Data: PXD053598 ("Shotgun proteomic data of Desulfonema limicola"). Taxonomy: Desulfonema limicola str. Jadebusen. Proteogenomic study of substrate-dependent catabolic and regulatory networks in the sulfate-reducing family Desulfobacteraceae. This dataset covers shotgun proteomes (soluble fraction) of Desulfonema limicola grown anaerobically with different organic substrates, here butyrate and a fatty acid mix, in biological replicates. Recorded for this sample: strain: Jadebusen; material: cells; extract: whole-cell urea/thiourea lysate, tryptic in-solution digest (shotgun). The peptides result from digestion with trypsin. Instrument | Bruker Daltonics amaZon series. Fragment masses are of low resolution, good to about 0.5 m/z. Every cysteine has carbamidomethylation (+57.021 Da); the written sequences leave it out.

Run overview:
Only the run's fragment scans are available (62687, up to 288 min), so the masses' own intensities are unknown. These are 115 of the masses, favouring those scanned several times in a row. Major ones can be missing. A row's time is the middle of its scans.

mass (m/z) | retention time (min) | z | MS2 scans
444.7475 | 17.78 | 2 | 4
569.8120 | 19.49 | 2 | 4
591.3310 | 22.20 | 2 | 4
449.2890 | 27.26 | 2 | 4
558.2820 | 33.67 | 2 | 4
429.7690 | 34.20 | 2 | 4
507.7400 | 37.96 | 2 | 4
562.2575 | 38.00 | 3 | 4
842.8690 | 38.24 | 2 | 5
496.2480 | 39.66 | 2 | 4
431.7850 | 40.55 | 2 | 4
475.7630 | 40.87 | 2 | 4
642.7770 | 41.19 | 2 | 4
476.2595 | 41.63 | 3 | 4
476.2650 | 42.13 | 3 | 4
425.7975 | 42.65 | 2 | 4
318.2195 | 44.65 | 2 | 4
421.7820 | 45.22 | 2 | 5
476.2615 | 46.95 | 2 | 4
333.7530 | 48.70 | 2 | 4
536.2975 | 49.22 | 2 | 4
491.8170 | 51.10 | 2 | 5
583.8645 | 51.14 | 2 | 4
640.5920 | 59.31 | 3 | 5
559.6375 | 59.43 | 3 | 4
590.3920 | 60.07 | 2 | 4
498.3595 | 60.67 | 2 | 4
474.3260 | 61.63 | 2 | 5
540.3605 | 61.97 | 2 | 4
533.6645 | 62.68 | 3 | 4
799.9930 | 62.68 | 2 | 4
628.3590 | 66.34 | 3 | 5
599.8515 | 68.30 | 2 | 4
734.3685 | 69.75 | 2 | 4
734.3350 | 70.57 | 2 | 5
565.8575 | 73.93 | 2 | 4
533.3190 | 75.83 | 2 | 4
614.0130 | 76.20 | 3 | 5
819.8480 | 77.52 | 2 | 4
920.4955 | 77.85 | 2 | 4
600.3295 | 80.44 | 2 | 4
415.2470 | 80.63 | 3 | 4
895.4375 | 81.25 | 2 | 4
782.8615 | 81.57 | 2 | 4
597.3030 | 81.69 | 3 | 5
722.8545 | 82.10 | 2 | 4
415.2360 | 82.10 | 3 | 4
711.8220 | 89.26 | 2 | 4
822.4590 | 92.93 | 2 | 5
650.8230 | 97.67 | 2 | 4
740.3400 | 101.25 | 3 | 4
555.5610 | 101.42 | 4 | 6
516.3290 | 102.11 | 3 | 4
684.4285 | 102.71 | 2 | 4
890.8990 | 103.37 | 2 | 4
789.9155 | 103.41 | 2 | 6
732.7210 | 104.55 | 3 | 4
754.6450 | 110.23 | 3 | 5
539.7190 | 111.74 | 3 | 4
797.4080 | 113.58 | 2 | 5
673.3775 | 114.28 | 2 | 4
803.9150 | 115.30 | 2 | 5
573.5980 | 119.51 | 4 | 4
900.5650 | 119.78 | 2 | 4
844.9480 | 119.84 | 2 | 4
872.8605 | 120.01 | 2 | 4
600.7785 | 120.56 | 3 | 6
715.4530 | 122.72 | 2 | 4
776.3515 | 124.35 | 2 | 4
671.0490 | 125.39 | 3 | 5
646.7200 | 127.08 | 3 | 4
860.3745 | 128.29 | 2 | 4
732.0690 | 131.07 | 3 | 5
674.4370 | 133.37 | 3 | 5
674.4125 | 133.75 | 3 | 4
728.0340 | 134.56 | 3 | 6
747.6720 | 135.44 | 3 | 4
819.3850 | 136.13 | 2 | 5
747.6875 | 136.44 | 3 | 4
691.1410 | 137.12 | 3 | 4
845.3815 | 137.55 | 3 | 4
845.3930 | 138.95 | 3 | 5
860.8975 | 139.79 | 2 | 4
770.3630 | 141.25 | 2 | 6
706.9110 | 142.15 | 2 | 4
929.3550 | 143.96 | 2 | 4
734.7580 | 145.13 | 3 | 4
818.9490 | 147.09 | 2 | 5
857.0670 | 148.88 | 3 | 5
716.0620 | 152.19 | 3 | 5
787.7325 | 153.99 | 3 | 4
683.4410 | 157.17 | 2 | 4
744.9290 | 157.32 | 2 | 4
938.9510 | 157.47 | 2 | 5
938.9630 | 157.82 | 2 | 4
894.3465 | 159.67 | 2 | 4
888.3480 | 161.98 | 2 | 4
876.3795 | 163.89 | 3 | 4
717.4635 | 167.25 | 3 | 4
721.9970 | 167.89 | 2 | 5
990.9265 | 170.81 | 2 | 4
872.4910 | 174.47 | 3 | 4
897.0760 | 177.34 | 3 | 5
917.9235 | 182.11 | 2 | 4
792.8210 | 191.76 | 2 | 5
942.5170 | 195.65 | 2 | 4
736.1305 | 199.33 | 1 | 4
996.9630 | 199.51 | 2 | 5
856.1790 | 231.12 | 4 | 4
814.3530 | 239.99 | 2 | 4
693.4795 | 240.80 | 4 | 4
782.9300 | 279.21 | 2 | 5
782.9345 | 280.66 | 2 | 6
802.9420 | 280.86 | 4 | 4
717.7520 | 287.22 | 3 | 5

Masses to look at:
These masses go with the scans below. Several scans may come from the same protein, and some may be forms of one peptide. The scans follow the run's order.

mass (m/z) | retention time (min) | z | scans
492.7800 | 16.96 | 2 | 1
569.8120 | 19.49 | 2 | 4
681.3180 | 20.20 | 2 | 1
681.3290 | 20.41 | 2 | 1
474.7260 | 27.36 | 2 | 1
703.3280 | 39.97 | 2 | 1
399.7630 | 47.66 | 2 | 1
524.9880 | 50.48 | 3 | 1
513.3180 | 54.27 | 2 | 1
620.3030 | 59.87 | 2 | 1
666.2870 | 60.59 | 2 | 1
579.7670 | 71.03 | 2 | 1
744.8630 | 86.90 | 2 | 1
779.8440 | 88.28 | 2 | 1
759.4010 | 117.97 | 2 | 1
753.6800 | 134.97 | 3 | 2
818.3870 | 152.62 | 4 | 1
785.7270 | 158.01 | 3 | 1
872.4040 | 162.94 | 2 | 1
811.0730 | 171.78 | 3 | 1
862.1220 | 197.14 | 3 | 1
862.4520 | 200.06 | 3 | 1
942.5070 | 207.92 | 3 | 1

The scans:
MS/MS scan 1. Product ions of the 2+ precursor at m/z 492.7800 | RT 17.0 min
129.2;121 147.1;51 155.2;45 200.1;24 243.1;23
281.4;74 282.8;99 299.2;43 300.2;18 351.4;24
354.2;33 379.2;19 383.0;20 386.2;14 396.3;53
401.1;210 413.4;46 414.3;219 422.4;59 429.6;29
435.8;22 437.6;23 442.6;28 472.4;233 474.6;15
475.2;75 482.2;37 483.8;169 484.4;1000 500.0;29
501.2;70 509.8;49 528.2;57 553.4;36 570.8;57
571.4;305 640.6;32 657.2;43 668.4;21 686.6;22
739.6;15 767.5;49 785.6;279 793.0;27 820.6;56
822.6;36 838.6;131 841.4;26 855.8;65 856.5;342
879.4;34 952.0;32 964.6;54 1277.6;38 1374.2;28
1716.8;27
Fragment annotation:
856.5,y9
571.4,y6
785.6,y8
414.3,b4
483.8,parent-18^2
838.6,b9
129.2,y1-18
282.8,b6-18^2
281.4,b3-18
820.6,b9-18
396.3,b4-18
147.1,y1
299.2,b3
553.4,y6-18
686.6,y7
668.4,y7-18
Sequence: KAVDAPGQAK
Confidence: very high, 99%
Could also be: n/a
Source protein: nitrate reductase (cytochrome) (dnl_05780, A0A975GEL5)

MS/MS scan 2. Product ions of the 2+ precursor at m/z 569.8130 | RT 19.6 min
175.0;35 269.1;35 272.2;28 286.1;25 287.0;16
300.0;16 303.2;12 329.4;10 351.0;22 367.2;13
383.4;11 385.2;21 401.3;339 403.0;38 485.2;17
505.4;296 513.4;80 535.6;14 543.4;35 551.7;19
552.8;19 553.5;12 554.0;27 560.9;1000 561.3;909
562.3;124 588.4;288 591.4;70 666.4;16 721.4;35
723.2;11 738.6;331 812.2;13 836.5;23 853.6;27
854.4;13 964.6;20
Fragment annotation:
560.9,parent-18^2
401.3,b3
738.6,y6
505.4,y8^2
513.4,y4
175.0,y1
269.1,b2-17
721.4,y6-17
853.6,y7
964.6,b8
Sequence: ERDPKPIQR
Confidence: very high, 99%
Could also be: n/a
Source protein: Pterin-binding domain-containing protein (dnl_32590, A0A975B947)

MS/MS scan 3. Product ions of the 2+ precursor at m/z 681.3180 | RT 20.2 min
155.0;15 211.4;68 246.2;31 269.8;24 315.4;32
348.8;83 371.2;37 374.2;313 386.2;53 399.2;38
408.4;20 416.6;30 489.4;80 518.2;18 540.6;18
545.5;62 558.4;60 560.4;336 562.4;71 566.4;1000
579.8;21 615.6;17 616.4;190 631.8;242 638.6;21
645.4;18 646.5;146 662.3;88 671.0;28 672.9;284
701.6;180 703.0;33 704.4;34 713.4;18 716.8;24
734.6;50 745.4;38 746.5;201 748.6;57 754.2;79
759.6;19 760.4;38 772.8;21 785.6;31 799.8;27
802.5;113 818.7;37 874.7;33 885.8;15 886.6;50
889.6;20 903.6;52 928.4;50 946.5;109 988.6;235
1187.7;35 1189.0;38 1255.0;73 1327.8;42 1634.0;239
Fragment annotation:
566.4,y11^2
560.4,y5
374.2,y3
631.8,y12^2
988.6,b10
746.5,y7
616.4,b6
802.5,b8
946.5,y9
489.4,y4
545.5,b5
399.2,b4-17
1187.7,b12
246.2,y2
785.6,b8-17
Sequence: VMKGEAGEADQAR
Confidence: very high, 99%
Could also be: n/a
Source protein: Molybdenum formylmethanofuran dehydrogenase domain-containing protein (dnl_54910, A0A975GJ05)

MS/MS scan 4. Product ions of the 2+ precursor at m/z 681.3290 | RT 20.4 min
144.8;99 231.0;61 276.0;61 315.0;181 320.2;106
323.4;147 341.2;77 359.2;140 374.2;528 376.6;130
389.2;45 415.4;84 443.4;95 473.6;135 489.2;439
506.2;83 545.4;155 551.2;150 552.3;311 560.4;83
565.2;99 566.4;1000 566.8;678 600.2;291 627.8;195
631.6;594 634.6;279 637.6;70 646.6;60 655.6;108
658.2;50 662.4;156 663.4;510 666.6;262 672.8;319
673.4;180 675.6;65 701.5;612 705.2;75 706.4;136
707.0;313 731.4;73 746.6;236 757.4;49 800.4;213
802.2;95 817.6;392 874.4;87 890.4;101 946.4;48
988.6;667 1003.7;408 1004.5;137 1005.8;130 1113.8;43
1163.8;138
The same precursor as scan 3 and at about the same time. Recurring here: that scan's b5, b10, y3, y4, y5, y7, y9 and y11^2.
Fragment annotation:
566.4,y11^2
988.6,b10
374.2,y3
489.2,y4
1003.7,y10
817.6,y8
746.6,y7
800.4,y8-17
673.4,b7
545.4,b5
359.2,b3
1004.5,y10 M+1
560.4,y5
341.2,b3-18
231.0,b2
946.4,y9
1113.8,y11-18
Sequence: VMKGEAGEADQAR
Confidence: very high, 99%
Could also be: n/a
Source protein: Molybdenum formylmethanofuran dehydrogenase domain-containing protein (dnl_54910, A0A975GJ05)

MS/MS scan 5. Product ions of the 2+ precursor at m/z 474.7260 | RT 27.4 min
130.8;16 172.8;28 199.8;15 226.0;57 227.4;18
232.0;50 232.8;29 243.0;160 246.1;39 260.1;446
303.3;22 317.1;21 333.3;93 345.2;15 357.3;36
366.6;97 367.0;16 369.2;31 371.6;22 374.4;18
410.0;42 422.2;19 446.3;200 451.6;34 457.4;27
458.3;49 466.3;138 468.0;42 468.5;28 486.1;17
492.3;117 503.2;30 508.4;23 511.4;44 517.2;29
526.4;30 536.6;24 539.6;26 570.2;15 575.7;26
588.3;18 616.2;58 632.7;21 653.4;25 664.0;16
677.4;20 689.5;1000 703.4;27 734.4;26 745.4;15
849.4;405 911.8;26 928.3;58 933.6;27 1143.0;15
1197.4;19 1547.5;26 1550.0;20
Fragment annotation:
689.5,y7
260.1,b2
849.4,y8
446.3,y4
243.0,b2-17
333.3,y3
616.2,b6
232.0,a2
246.1,y2
503.2,b5
703.4,b7
317.1,b3
Sequence: VCGGELSAR
Confidence: very high, 99%
Could also be: n/a
Source protein: Adenylate kinase (adk, A0A975BBR9)

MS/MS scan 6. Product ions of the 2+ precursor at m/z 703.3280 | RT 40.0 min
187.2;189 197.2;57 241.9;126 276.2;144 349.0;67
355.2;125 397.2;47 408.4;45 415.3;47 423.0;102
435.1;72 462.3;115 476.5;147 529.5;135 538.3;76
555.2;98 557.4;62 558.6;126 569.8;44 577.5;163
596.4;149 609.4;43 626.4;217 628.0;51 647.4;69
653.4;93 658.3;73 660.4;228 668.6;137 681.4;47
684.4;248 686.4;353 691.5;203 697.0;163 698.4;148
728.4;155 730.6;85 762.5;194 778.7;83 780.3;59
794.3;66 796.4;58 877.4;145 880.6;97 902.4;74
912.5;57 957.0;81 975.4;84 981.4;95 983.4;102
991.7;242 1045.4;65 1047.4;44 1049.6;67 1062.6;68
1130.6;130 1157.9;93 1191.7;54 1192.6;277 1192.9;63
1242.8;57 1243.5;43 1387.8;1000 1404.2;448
Fragment annotation:
991.7,y9
626.4,b6-18
691.5,y6
762.5,y7
187.2,a2
577.5,y5
596.4,y11^2
698.4,b7-17
476.5,y4
877.4,y8
276.2,y2
529.5,b5
1130.6,b11
1062.6,y10
1242.8,b12-17
912.5,b9-18
197.2,b2-18
1191.7,y11
415.3,b4
397.2,b4-18
Sequence: LTEANDANTSLEK
Confidence: very high, 99%
Could also be: n/a
Source protein: Uncharacterized protein (dnl_40390, A0A975BAD4)

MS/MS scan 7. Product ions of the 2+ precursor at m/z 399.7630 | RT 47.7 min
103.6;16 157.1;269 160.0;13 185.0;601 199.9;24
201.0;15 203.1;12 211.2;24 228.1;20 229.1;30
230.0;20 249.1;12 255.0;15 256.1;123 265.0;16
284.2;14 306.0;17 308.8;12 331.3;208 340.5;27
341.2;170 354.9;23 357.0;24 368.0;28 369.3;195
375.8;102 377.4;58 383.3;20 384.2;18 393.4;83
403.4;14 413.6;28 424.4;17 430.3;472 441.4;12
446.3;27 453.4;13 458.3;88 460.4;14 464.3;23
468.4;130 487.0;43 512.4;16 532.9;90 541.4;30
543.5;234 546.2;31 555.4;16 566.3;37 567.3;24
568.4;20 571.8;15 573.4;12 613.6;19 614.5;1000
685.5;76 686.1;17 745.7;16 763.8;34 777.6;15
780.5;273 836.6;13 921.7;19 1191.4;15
Fragment annotation:
614.5,y6
430.3,y4
157.1,a2
543.5,y5
331.3,y3
369.3,b4
341.2,a4
468.4,b5
256.1,b3
685.5,y7
228.1,a3
555.4,b6
Sequence: IAAIVSPK
Confidence: very high, 98%
Could also be: n/a
Source protein: Tmc redox complex, Uncharacterized protein (tmcD, A0A975GJ51)

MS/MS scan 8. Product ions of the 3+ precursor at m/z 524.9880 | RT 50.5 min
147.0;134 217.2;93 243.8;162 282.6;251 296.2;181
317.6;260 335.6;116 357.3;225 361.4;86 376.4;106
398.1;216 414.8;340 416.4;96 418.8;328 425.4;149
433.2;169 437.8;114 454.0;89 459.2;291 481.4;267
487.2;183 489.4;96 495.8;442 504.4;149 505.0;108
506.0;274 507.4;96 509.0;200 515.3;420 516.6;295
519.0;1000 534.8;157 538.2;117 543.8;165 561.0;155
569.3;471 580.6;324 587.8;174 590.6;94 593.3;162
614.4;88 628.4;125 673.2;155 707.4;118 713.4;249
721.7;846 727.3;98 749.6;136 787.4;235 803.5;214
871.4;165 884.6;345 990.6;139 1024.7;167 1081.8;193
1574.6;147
Fragment annotation:
519.0,parent-18^3
721.7,y13^2
459.2,a4
713.4,b6 or y7
357.3,y7^2
543.8,y10^2
593.3,y11^2
147.0,y1
Sequence: MQQVLIFLGIIGIK
Confidence: moderate, 70%
Could also be: n/a
Source protein: Uncharacterized protein (dnl_11530, A0A975B509), if the peptide is right

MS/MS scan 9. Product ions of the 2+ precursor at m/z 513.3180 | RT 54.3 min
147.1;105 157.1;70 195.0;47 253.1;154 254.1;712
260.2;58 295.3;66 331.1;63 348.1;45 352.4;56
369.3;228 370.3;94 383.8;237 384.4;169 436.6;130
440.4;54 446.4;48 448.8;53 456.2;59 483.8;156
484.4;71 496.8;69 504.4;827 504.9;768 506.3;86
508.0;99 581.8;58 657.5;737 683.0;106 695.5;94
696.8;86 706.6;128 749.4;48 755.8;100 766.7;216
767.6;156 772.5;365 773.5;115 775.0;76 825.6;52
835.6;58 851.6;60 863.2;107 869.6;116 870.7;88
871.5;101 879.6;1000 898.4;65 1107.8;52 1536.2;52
Fragment annotation:
879.6,b8
504.4,parent-18^2
657.5,y6
254.1,b2
772.5,y7
383.8,b7^2
369.3,b3
869.6,y8
773.5,y7 M+1
147.1,y1
695.5,b6
260.2,y2
352.4,b3-17
440.4,b8^2
749.4,b7-17
Sequence: RPDIVNAIK
Confidence: high, 90%
Could also be: n/a
Source protein: Pterin-binding domain-containing protein (dnl_32590, A0A975B947)

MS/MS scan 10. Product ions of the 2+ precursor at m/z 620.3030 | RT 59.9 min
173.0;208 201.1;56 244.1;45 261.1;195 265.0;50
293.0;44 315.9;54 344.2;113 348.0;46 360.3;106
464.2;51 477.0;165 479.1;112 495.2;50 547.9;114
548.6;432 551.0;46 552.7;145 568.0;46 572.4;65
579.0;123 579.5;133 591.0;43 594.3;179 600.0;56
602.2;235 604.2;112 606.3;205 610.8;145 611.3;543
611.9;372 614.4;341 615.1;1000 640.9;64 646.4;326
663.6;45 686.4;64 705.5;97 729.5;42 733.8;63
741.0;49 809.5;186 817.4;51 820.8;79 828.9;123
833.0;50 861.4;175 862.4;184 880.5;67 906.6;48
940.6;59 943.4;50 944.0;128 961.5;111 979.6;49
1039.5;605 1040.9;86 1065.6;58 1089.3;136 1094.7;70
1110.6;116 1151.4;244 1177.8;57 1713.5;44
Fragment annotation:
1039.5,y9
611.3,parent-18^2
646.4,y6
261.1,y2
809.5,y7
862.4,b8-18
594.3,b5
961.5,b9-18
360.3,y3
880.5,b8
1065.6,a10
201.1,b2
979.6,b9
906.6,y8-18
568.0,y10-18^2
244.1,y2-17
Sequence: SIDDYTNAVNK
Confidence: very high, 99%
Could also be: n/a
Source protein: Probable periplasmic serine endoprotease DegP-like (degP, A0A975GFS4)

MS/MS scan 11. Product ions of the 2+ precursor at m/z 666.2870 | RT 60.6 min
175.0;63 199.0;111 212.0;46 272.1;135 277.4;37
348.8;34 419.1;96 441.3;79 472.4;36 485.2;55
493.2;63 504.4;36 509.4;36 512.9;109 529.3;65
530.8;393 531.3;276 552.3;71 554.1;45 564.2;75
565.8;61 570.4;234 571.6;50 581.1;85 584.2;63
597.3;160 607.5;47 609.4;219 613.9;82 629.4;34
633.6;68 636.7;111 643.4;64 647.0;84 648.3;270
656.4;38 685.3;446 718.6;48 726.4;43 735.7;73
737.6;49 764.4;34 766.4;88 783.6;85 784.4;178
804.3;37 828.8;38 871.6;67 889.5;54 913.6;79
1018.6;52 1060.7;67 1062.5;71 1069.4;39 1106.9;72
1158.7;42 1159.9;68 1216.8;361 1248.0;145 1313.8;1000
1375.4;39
Fragment annotation:
685.3,y5
530.8,y8^2
1216.8,y10
570.4,y4
784.4,y6
272.1,b3
419.1,b4
766.4,y6-18
441.3,y3
913.6,y7
552.3,y4-18
1060.7,y8
175.0,y1
629.4,b6-18
Sequence: DGVFEVDEEHR
Confidence: very high, 99%
Could also be: n/a
Source protein: Molybdenum formylmethanofuran dehydrogenase domain-containing protein (dnl_54910, A0A975GJ05)

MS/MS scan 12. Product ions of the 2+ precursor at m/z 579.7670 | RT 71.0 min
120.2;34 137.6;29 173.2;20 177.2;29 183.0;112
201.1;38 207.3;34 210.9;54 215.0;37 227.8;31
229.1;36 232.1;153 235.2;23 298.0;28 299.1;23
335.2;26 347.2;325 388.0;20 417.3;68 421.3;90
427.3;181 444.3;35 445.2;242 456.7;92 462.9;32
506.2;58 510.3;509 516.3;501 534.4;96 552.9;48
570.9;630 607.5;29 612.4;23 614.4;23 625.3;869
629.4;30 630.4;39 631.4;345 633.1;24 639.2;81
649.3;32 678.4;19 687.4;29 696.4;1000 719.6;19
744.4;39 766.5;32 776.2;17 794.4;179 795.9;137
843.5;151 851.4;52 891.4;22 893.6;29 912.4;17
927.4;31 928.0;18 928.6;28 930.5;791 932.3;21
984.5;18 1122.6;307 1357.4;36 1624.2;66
Fragment annotation:
696.4,y6
625.3,y5
930.5,y8
570.9,parent-18^2
510.3,y4
516.3,b5-18
631.4,b6-18
347.2,y3
445.2,b4-18
794.4,b7-18
232.1,y2
843.5,y7
534.4,b5
456.7,y8-18^2
201.1,a2
229.1,b2
120.2,imm(F)
649.3,b6
927.4,b8
678.4,y6-18
984.5,b9
912.4,y8-18
Sequence: EVSFADYDGR
Confidence: very high, 99%
Could also be: n/a
Source protein: Stress response protein (dnl_33180, A0A975GH78)

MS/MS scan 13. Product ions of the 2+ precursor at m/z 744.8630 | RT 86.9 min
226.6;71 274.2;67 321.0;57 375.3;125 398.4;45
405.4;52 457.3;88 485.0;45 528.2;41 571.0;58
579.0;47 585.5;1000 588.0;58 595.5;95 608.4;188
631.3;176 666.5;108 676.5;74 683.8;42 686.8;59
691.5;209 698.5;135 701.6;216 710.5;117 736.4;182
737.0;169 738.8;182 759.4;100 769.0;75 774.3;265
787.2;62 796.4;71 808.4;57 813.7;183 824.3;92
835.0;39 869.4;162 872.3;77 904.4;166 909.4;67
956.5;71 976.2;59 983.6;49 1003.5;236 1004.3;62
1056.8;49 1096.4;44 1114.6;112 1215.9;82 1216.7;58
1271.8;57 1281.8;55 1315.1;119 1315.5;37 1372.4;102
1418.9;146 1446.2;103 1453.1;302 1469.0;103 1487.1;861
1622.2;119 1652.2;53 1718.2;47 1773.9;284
Fragment annotation:
585.5,y5
774.3,b6-17
608.4,y10^2
904.4,b7
698.5,y6
375.3,y3
1114.6,b9
1096.4,b9-18
Sequence: LCCENNLPLTVR
Confidence: high, 85%
Could also be: n/a
Source protein: Lactate dehydrogenase, subunit alpha (ldhA, A0A975BBB0)

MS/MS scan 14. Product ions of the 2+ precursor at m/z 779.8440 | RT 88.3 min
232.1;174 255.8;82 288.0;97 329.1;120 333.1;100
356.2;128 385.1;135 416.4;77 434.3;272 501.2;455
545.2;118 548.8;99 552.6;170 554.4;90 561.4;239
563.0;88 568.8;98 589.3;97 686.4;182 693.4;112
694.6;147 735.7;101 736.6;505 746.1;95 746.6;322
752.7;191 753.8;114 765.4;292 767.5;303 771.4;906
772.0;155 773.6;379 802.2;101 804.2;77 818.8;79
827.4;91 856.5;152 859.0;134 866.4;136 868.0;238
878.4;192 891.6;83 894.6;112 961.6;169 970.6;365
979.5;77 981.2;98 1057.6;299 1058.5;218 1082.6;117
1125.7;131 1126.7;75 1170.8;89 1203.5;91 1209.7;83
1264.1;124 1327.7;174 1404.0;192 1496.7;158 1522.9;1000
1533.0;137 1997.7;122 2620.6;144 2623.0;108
Fragment annotation:
736.6,y13^2
970.6,y8
1057.6,y9
434.3,y4
561.4,a6
1058.5,y9 M+1
686.4,b7-17
1327.7,b12
232.1,y2
856.5,y7
866.4,b8
1125.7,b10
693.4,y6
333.1,y3
589.3,b6
1170.8,y10
1209.7,b11-17
416.4,y4-18
979.5,b9-18
1126.7,b10 M+1
Sequence: SDVSLSNYMQTTGR
Confidence: very high, 99%
Could also be: n/a
Source protein: Cohesin domain-containing protein (dnl_46010, A0A975GIR9)

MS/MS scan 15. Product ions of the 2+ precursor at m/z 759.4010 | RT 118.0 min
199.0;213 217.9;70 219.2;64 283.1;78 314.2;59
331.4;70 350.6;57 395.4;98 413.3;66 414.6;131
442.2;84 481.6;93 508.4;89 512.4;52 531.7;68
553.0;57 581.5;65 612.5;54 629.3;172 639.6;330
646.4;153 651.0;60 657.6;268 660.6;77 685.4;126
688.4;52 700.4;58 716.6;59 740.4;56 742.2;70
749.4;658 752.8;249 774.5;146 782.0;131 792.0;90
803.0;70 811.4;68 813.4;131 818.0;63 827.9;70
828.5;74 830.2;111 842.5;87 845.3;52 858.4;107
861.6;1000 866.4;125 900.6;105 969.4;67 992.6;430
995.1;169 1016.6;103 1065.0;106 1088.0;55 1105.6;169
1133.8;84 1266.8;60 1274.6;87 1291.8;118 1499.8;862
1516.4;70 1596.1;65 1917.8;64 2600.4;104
Fragment annotation:
861.6,y8
992.6,y9
639.6,b6-18
657.6,b6
1105.6,y10
646.4,y12^2
774.5,y7
1291.8,y12
858.4,b8
395.4,b4-18
508.4,b5-18
1274.6,y12-17
660.6,y6
331.4,y3
413.3,b4
314.2,y3-17
716.6,a7
Sequence: LLGELMSNEEALAK
Confidence: very high, 99%
Could also be: n/a
Source protein: Type IV secretion system protein, VipA-like (dnl_35290, A0A975B981)

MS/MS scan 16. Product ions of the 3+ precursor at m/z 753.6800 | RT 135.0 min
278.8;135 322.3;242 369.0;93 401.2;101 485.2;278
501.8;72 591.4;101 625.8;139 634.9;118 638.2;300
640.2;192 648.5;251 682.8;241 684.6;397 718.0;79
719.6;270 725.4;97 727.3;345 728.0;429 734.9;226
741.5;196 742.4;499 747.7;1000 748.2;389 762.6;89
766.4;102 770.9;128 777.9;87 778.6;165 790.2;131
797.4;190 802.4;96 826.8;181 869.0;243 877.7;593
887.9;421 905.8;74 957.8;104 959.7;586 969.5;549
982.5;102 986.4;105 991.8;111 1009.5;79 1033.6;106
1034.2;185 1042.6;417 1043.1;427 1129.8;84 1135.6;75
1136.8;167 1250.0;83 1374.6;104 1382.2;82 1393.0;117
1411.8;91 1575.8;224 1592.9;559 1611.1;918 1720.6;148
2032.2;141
Fragment annotation:
747.7,parent-18^3
1611.1,b15
877.7,y7
1592.9,b15-18
887.9,b16^2
1042.6,b18^2
727.3,b13^2
485.2,y3
719.6,y5
648.5,y4
322.3,y2
682.8,b12-18^2
625.8,y11^2 or b11-18^2
634.9,b11^2
1033.6,b18-18^2
1250.0,y11
1009.5,b8
718.0,b13-18^2
Sequence: HSIYYDTETGTLASAYYFR with an M+1 precursor
Confidence: very high, 99%
Could also be: n/a
Source protein: Adenylate kinase (adk, A0A975BBR9)

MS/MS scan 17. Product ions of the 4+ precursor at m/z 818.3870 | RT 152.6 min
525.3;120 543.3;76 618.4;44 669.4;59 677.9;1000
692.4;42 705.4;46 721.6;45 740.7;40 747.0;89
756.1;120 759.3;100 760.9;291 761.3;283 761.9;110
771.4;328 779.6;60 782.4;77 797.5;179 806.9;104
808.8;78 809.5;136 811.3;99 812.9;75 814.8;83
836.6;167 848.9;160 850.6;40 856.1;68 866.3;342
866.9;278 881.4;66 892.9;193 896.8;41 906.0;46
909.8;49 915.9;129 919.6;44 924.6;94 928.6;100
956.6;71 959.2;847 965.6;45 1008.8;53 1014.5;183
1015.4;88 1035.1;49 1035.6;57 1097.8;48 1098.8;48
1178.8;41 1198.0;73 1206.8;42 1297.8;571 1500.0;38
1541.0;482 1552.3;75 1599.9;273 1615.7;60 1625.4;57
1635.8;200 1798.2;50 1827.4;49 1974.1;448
Fragment annotation:
677.9,y12^2
959.2,b17^2
1297.8,y11
1541.0,y13
1974.1,b18
866.3,b16^2
1599.9,b15
892.9,y15^2
1014.5,y27^3
836.6,y14^2
915.9,y7
928.6,y16^2
1008.8,y17^2
919.6,y16-18^2
1178.8,b22^2
Sequence: MVPLAAEHGSDFCALMWGPDGLPRDENER
Confidence: very high, 99%
Could also be: n/a
Source protein: Pterin-binding domain-containing protein (dnl_32590, A0A975B947)

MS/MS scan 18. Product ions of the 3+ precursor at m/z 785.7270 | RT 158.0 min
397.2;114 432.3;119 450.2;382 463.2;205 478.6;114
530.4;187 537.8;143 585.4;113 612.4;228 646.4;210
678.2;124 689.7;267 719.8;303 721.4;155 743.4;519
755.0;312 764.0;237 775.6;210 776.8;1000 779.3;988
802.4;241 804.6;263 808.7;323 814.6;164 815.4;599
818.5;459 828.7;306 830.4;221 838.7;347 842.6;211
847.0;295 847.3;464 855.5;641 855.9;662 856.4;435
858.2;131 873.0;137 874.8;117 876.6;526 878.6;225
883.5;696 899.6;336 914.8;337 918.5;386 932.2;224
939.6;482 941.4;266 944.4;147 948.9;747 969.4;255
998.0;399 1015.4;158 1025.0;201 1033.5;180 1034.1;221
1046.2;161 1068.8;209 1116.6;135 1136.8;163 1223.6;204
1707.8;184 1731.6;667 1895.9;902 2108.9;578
Fragment annotation:
779.3,b14-18^2
1895.9,y17
948.9,y17^2
855.9,y16^2
2108.9,y19
998.0,y18^2
612.4,y12^2
646.4,b5
775.6,b6
1223.6,y12
1136.8,y11
1046.2,y19-18^2
432.3,a4
Sequence: FVNVWEPLFSPDGSHVAAQVR
Confidence: high, 90%
Could also be: n/a
Source protein: Tmc redox complex, Uncharacterized protein (tmcD, A0A975GJ51)

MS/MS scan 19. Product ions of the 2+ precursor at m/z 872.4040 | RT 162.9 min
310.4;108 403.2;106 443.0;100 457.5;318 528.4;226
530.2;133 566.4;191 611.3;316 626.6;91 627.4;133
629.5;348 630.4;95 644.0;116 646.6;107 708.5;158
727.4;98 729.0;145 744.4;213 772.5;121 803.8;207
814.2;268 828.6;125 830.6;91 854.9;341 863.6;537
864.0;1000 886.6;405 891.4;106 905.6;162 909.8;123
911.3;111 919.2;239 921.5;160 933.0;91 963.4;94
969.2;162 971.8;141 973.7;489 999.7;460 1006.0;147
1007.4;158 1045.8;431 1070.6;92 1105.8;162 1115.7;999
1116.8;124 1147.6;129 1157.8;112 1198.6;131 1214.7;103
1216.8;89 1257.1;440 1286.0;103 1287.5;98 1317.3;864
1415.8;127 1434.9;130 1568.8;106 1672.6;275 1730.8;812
Fragment annotation:
1115.7,y9
863.6,parent-18^2
629.5,b5
457.5,y3
528.4,y4
744.4,b6
729.0,y12^2
1434.9,b12
1116.8,y9 M+1
772.5,y6
310.4,y2
1214.7,y10
727.4,b6-17
630.4,b5 M+1
1216.8,b10
Sequence: WTQNVDLDIMAFYK
Confidence: very high, 99%
Could also be: n/a
Source protein: Stress response protein (dnl_33180, A0A975GH78)

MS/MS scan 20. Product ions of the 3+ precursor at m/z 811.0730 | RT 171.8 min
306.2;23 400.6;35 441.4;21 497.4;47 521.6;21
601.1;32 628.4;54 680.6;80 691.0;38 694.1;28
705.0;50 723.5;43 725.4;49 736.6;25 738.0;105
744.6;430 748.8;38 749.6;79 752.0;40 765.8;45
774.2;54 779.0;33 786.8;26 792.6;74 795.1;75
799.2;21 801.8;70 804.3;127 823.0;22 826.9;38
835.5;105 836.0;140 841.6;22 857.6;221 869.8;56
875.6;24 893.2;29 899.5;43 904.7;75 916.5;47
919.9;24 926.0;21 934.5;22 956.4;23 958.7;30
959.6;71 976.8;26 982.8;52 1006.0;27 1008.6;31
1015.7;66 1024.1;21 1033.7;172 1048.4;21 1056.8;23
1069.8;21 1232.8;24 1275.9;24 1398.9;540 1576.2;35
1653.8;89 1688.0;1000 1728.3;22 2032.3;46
Fragment annotation:
1688.0,b15
1398.9,y12
744.6,y6
857.6,y7
1033.7,b9
835.5,b15-18^2
749.6,y13^2
916.5,b8-18
779.0,b14-18^2
893.2,b16^2
956.4,y17^2
934.5,b8
Sequence: EYIDKGDLVPDDITIPMILDR
Confidence: high, 90%
Could also be: n/a
Source protein: Adenylate kinase (adk, A0A975BBR9)

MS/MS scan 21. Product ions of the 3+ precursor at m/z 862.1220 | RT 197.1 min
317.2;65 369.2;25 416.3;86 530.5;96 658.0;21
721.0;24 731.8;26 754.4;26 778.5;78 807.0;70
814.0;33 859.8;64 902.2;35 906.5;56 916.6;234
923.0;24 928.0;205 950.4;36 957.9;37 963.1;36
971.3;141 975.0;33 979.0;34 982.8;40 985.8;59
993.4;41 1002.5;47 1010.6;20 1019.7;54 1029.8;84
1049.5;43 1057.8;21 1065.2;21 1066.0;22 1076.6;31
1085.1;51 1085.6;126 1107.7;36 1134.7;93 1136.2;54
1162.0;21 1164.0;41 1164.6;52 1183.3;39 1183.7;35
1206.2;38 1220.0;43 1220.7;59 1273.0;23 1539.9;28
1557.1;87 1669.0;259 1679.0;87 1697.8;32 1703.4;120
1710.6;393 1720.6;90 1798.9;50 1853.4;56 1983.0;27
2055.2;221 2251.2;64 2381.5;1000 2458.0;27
Fragment annotation:
2381.5,b21
1669.0,b14
916.6,y9
2055.2,b18
928.0,b16^2
971.3,b17^2
530.5,y5
1134.7,b20^2
416.3,y4
1029.8,y10
778.5,b13^2
317.2,y3
2251.2,b20-17
1085.1,b19^2
1220.0,b22^2
731.8,y13^2
658.0,y12^2
Sequence: DVLRPLGENEFWVIGESLNVIGK
Confidence: very high, 99%
Could also be: n/a
Source protein: Pterin-binding domain-containing protein (dnl_32590, A0A975B947)

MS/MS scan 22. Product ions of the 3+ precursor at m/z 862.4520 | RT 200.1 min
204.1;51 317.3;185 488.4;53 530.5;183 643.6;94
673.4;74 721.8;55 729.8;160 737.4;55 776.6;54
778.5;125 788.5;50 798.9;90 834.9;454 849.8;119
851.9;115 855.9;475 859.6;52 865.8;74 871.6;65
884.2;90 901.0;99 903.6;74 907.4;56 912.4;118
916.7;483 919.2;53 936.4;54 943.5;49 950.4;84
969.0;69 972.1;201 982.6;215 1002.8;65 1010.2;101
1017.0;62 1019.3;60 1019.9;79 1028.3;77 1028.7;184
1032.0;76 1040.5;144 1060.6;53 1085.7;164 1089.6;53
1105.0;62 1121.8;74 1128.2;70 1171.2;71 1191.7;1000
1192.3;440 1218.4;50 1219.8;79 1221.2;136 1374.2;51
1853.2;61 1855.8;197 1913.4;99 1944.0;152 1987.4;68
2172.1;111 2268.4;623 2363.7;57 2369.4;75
Against scan 21, this peptide measures about 0.99 Da heavier. The peaks in common include that scan's y3, y5 and y9.
Fragment annotation:
1191.7,b21^2
916.7,y9
834.9,b14^2
972.1,b17^2
1855.8,b16
317.3,y3
1028.7,b18^2
530.5,y5
1085.7,b19^2
729.8,b12^2
643.6,y6
859.6,y8
204.1,y2
Sequence: DVLRPLGEN[+0.9840]EFWVIGESLNVIGK
Confidence: moderate, 75%
Could also be: n/a
Source protein: Pterin-binding domain-containing protein (dnl_32590, A0A975B947), if the peptide is right

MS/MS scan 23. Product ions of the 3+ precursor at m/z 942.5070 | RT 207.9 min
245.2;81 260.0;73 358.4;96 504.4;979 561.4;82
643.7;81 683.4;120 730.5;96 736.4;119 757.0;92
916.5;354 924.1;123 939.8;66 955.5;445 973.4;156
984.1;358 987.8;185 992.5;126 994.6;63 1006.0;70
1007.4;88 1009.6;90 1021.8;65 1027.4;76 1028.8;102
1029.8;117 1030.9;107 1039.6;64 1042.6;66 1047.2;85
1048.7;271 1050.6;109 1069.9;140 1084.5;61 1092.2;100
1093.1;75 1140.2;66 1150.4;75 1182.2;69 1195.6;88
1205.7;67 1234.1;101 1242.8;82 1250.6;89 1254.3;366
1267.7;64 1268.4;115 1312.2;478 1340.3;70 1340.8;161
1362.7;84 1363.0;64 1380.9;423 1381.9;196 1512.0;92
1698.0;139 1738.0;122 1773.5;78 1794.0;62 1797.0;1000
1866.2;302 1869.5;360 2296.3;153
Relative to scan 21, this peptide measures about 241.15 Da heavier. The peaks in common include scan 21's y9 and y10. Moved by the same mass, divided by the ion's charge: scan 21's b16^2 to 1048.7 (b18^2 here), b17^2 to 1092.2 (b19^2 here), b18 to 2296.3 (b20 here), b19^2 to 1205.7 (b21^2 here), b22^2 to 1340.3 (b24^2 here).
Fragment annotation:
1797.0,b15
1312.2,b23^2
955.5,b16^2
984.1,b17^2
916.5,y9
1048.7,b18^2
2296.3,b20
1698.0,b14
992.5,b9
1029.8,y10
1092.2,b19^2
730.5,y7
1512.0,b13
561.4,b10^2
643.7,y6
1340.3,b24^2
1205.7,b21^2
1039.6,b18-18^2
Sequence: LKDVLRPLGENEFWVIGESLNVIGK
Confidence: very high, 99%
Could also be: n/a
Source protein: Pterin-binding domain-containing protein (dnl_32590, A0A975B947)

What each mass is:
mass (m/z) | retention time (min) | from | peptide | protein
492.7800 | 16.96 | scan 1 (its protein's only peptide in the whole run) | KAVDAPGQAK | nitrate reductase (cytochrome) (A0A975GEL5) (rests on one peptide)
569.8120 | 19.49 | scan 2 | ERDPKPIQR | Pterin-binding domain-containing protein (A0A975B947)
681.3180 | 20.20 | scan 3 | VMKGEAGEADQAR | Molybdenum formylmethanofuran dehydrogenase domain-containing protein (A0A975GJ05)
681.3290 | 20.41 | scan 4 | VMKGEAGEADQAR | Molybdenum formylmethanofuran dehydrogenase domain-containing protein (A0A975GJ05)
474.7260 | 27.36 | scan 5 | VCGGELSAR | adk
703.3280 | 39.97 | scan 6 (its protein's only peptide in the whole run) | LTEANDANTSLEK | Uncharacterized protein (A0A975BAD4) (rests on one peptide)
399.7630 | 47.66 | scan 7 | IAAIVSPK | tmcD
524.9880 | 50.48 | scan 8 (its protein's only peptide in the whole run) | MQQVLIFLGIIGIK (uncertain) | Uncharacterized protein (A0A975B509), if the peptide is right (rests on one peptide)
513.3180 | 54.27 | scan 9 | RPDIVNAIK | Pterin-binding domain-containing protein (A0A975B947)
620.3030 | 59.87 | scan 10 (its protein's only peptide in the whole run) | SIDDYTNAVNK | degP (rests on one peptide)
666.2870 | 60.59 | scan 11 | DGVFEVDEEHR | Molybdenum formylmethanofuran dehydrogenase domain-containing protein (A0A975GJ05)
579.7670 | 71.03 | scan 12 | EVSFADYDGR | Stress response protein (A0A975GH78)
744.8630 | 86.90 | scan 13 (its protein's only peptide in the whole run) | LCCENNLPLTVR | ldhA (rests on one peptide)
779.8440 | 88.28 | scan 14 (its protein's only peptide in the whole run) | SDVSLSNYMQTTGR | Cohesin domain-containing protein (A0A975GIR9) (rests on one peptide)
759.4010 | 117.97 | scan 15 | LLGELMSNEEALAK | Type IV secretion system protein, VipA-like (A0A975B981)
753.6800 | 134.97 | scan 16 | HSIYYDTETGTLASAYYFR with an M+1 precursor | adk
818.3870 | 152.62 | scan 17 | MVPLAAEHGSDFCALMWGPDGLPRDENER | Pterin-binding domain-containing protein (A0A975B947)
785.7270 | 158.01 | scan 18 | FVNVWEPLFSPDGSHVAAQVR | tmcD
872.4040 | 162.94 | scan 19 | WTQNVDLDIMAFYK | Stress response protein (A0A975GH78)
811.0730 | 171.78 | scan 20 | EYIDKGDLVPDDITIPMILDR | adk
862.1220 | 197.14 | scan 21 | DVLRPLGENEFWVIGESLNVIGK | Pterin-binding domain-containing protein (A0A975B947)
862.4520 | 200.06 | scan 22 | DVLRPLGEN[+0.9840]EFWVIGESLNVIGK (uncertain) | Pterin-binding domain-containing protein (A0A975B947), if the peptide is right
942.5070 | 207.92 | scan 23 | LKDVLRPLGENEFWVIGESLNVIGK | Pterin-binding domain-containing protein (A0A975B947)

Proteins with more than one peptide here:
- Scans 2, 9, 17, 21 and 23: 5 peptides of Pterin-binding domain-containing protein (dnl_32590, A0A975B947). These scans cover residues 4-28, 36-44, 124-152 and 260-268 of its 308 residues. Scan 22 may belong here too.
- Scans 3, 4 and 11: 2 peptides of Molybdenum formylmethanofuran dehydrogenase domain-containing protein (dnl_54910, A0A975GJ05). These scans cover residues 104-114 and 120-132 of its 200 residues.
- Scans 5, 16 and 20: 3 peptides of Adenylate kinase (adk, A0A975BBR9). These scans cover residues 51-71, 154-162 and 175-193 of its 222 residues.
- Scans 7 and 18: 2 peptides of Tmc redox complex, Uncharacterized protein (tmcD, A0A975GJ51). These scans cover residues 148-168 and 241-248 of its 384 residues.
- Scans 12 and 19: 2 peptides of Stress response protein (dnl_33180, A0A975GH78). These scans cover residues 30-43 and 116-125 of its 188 residues.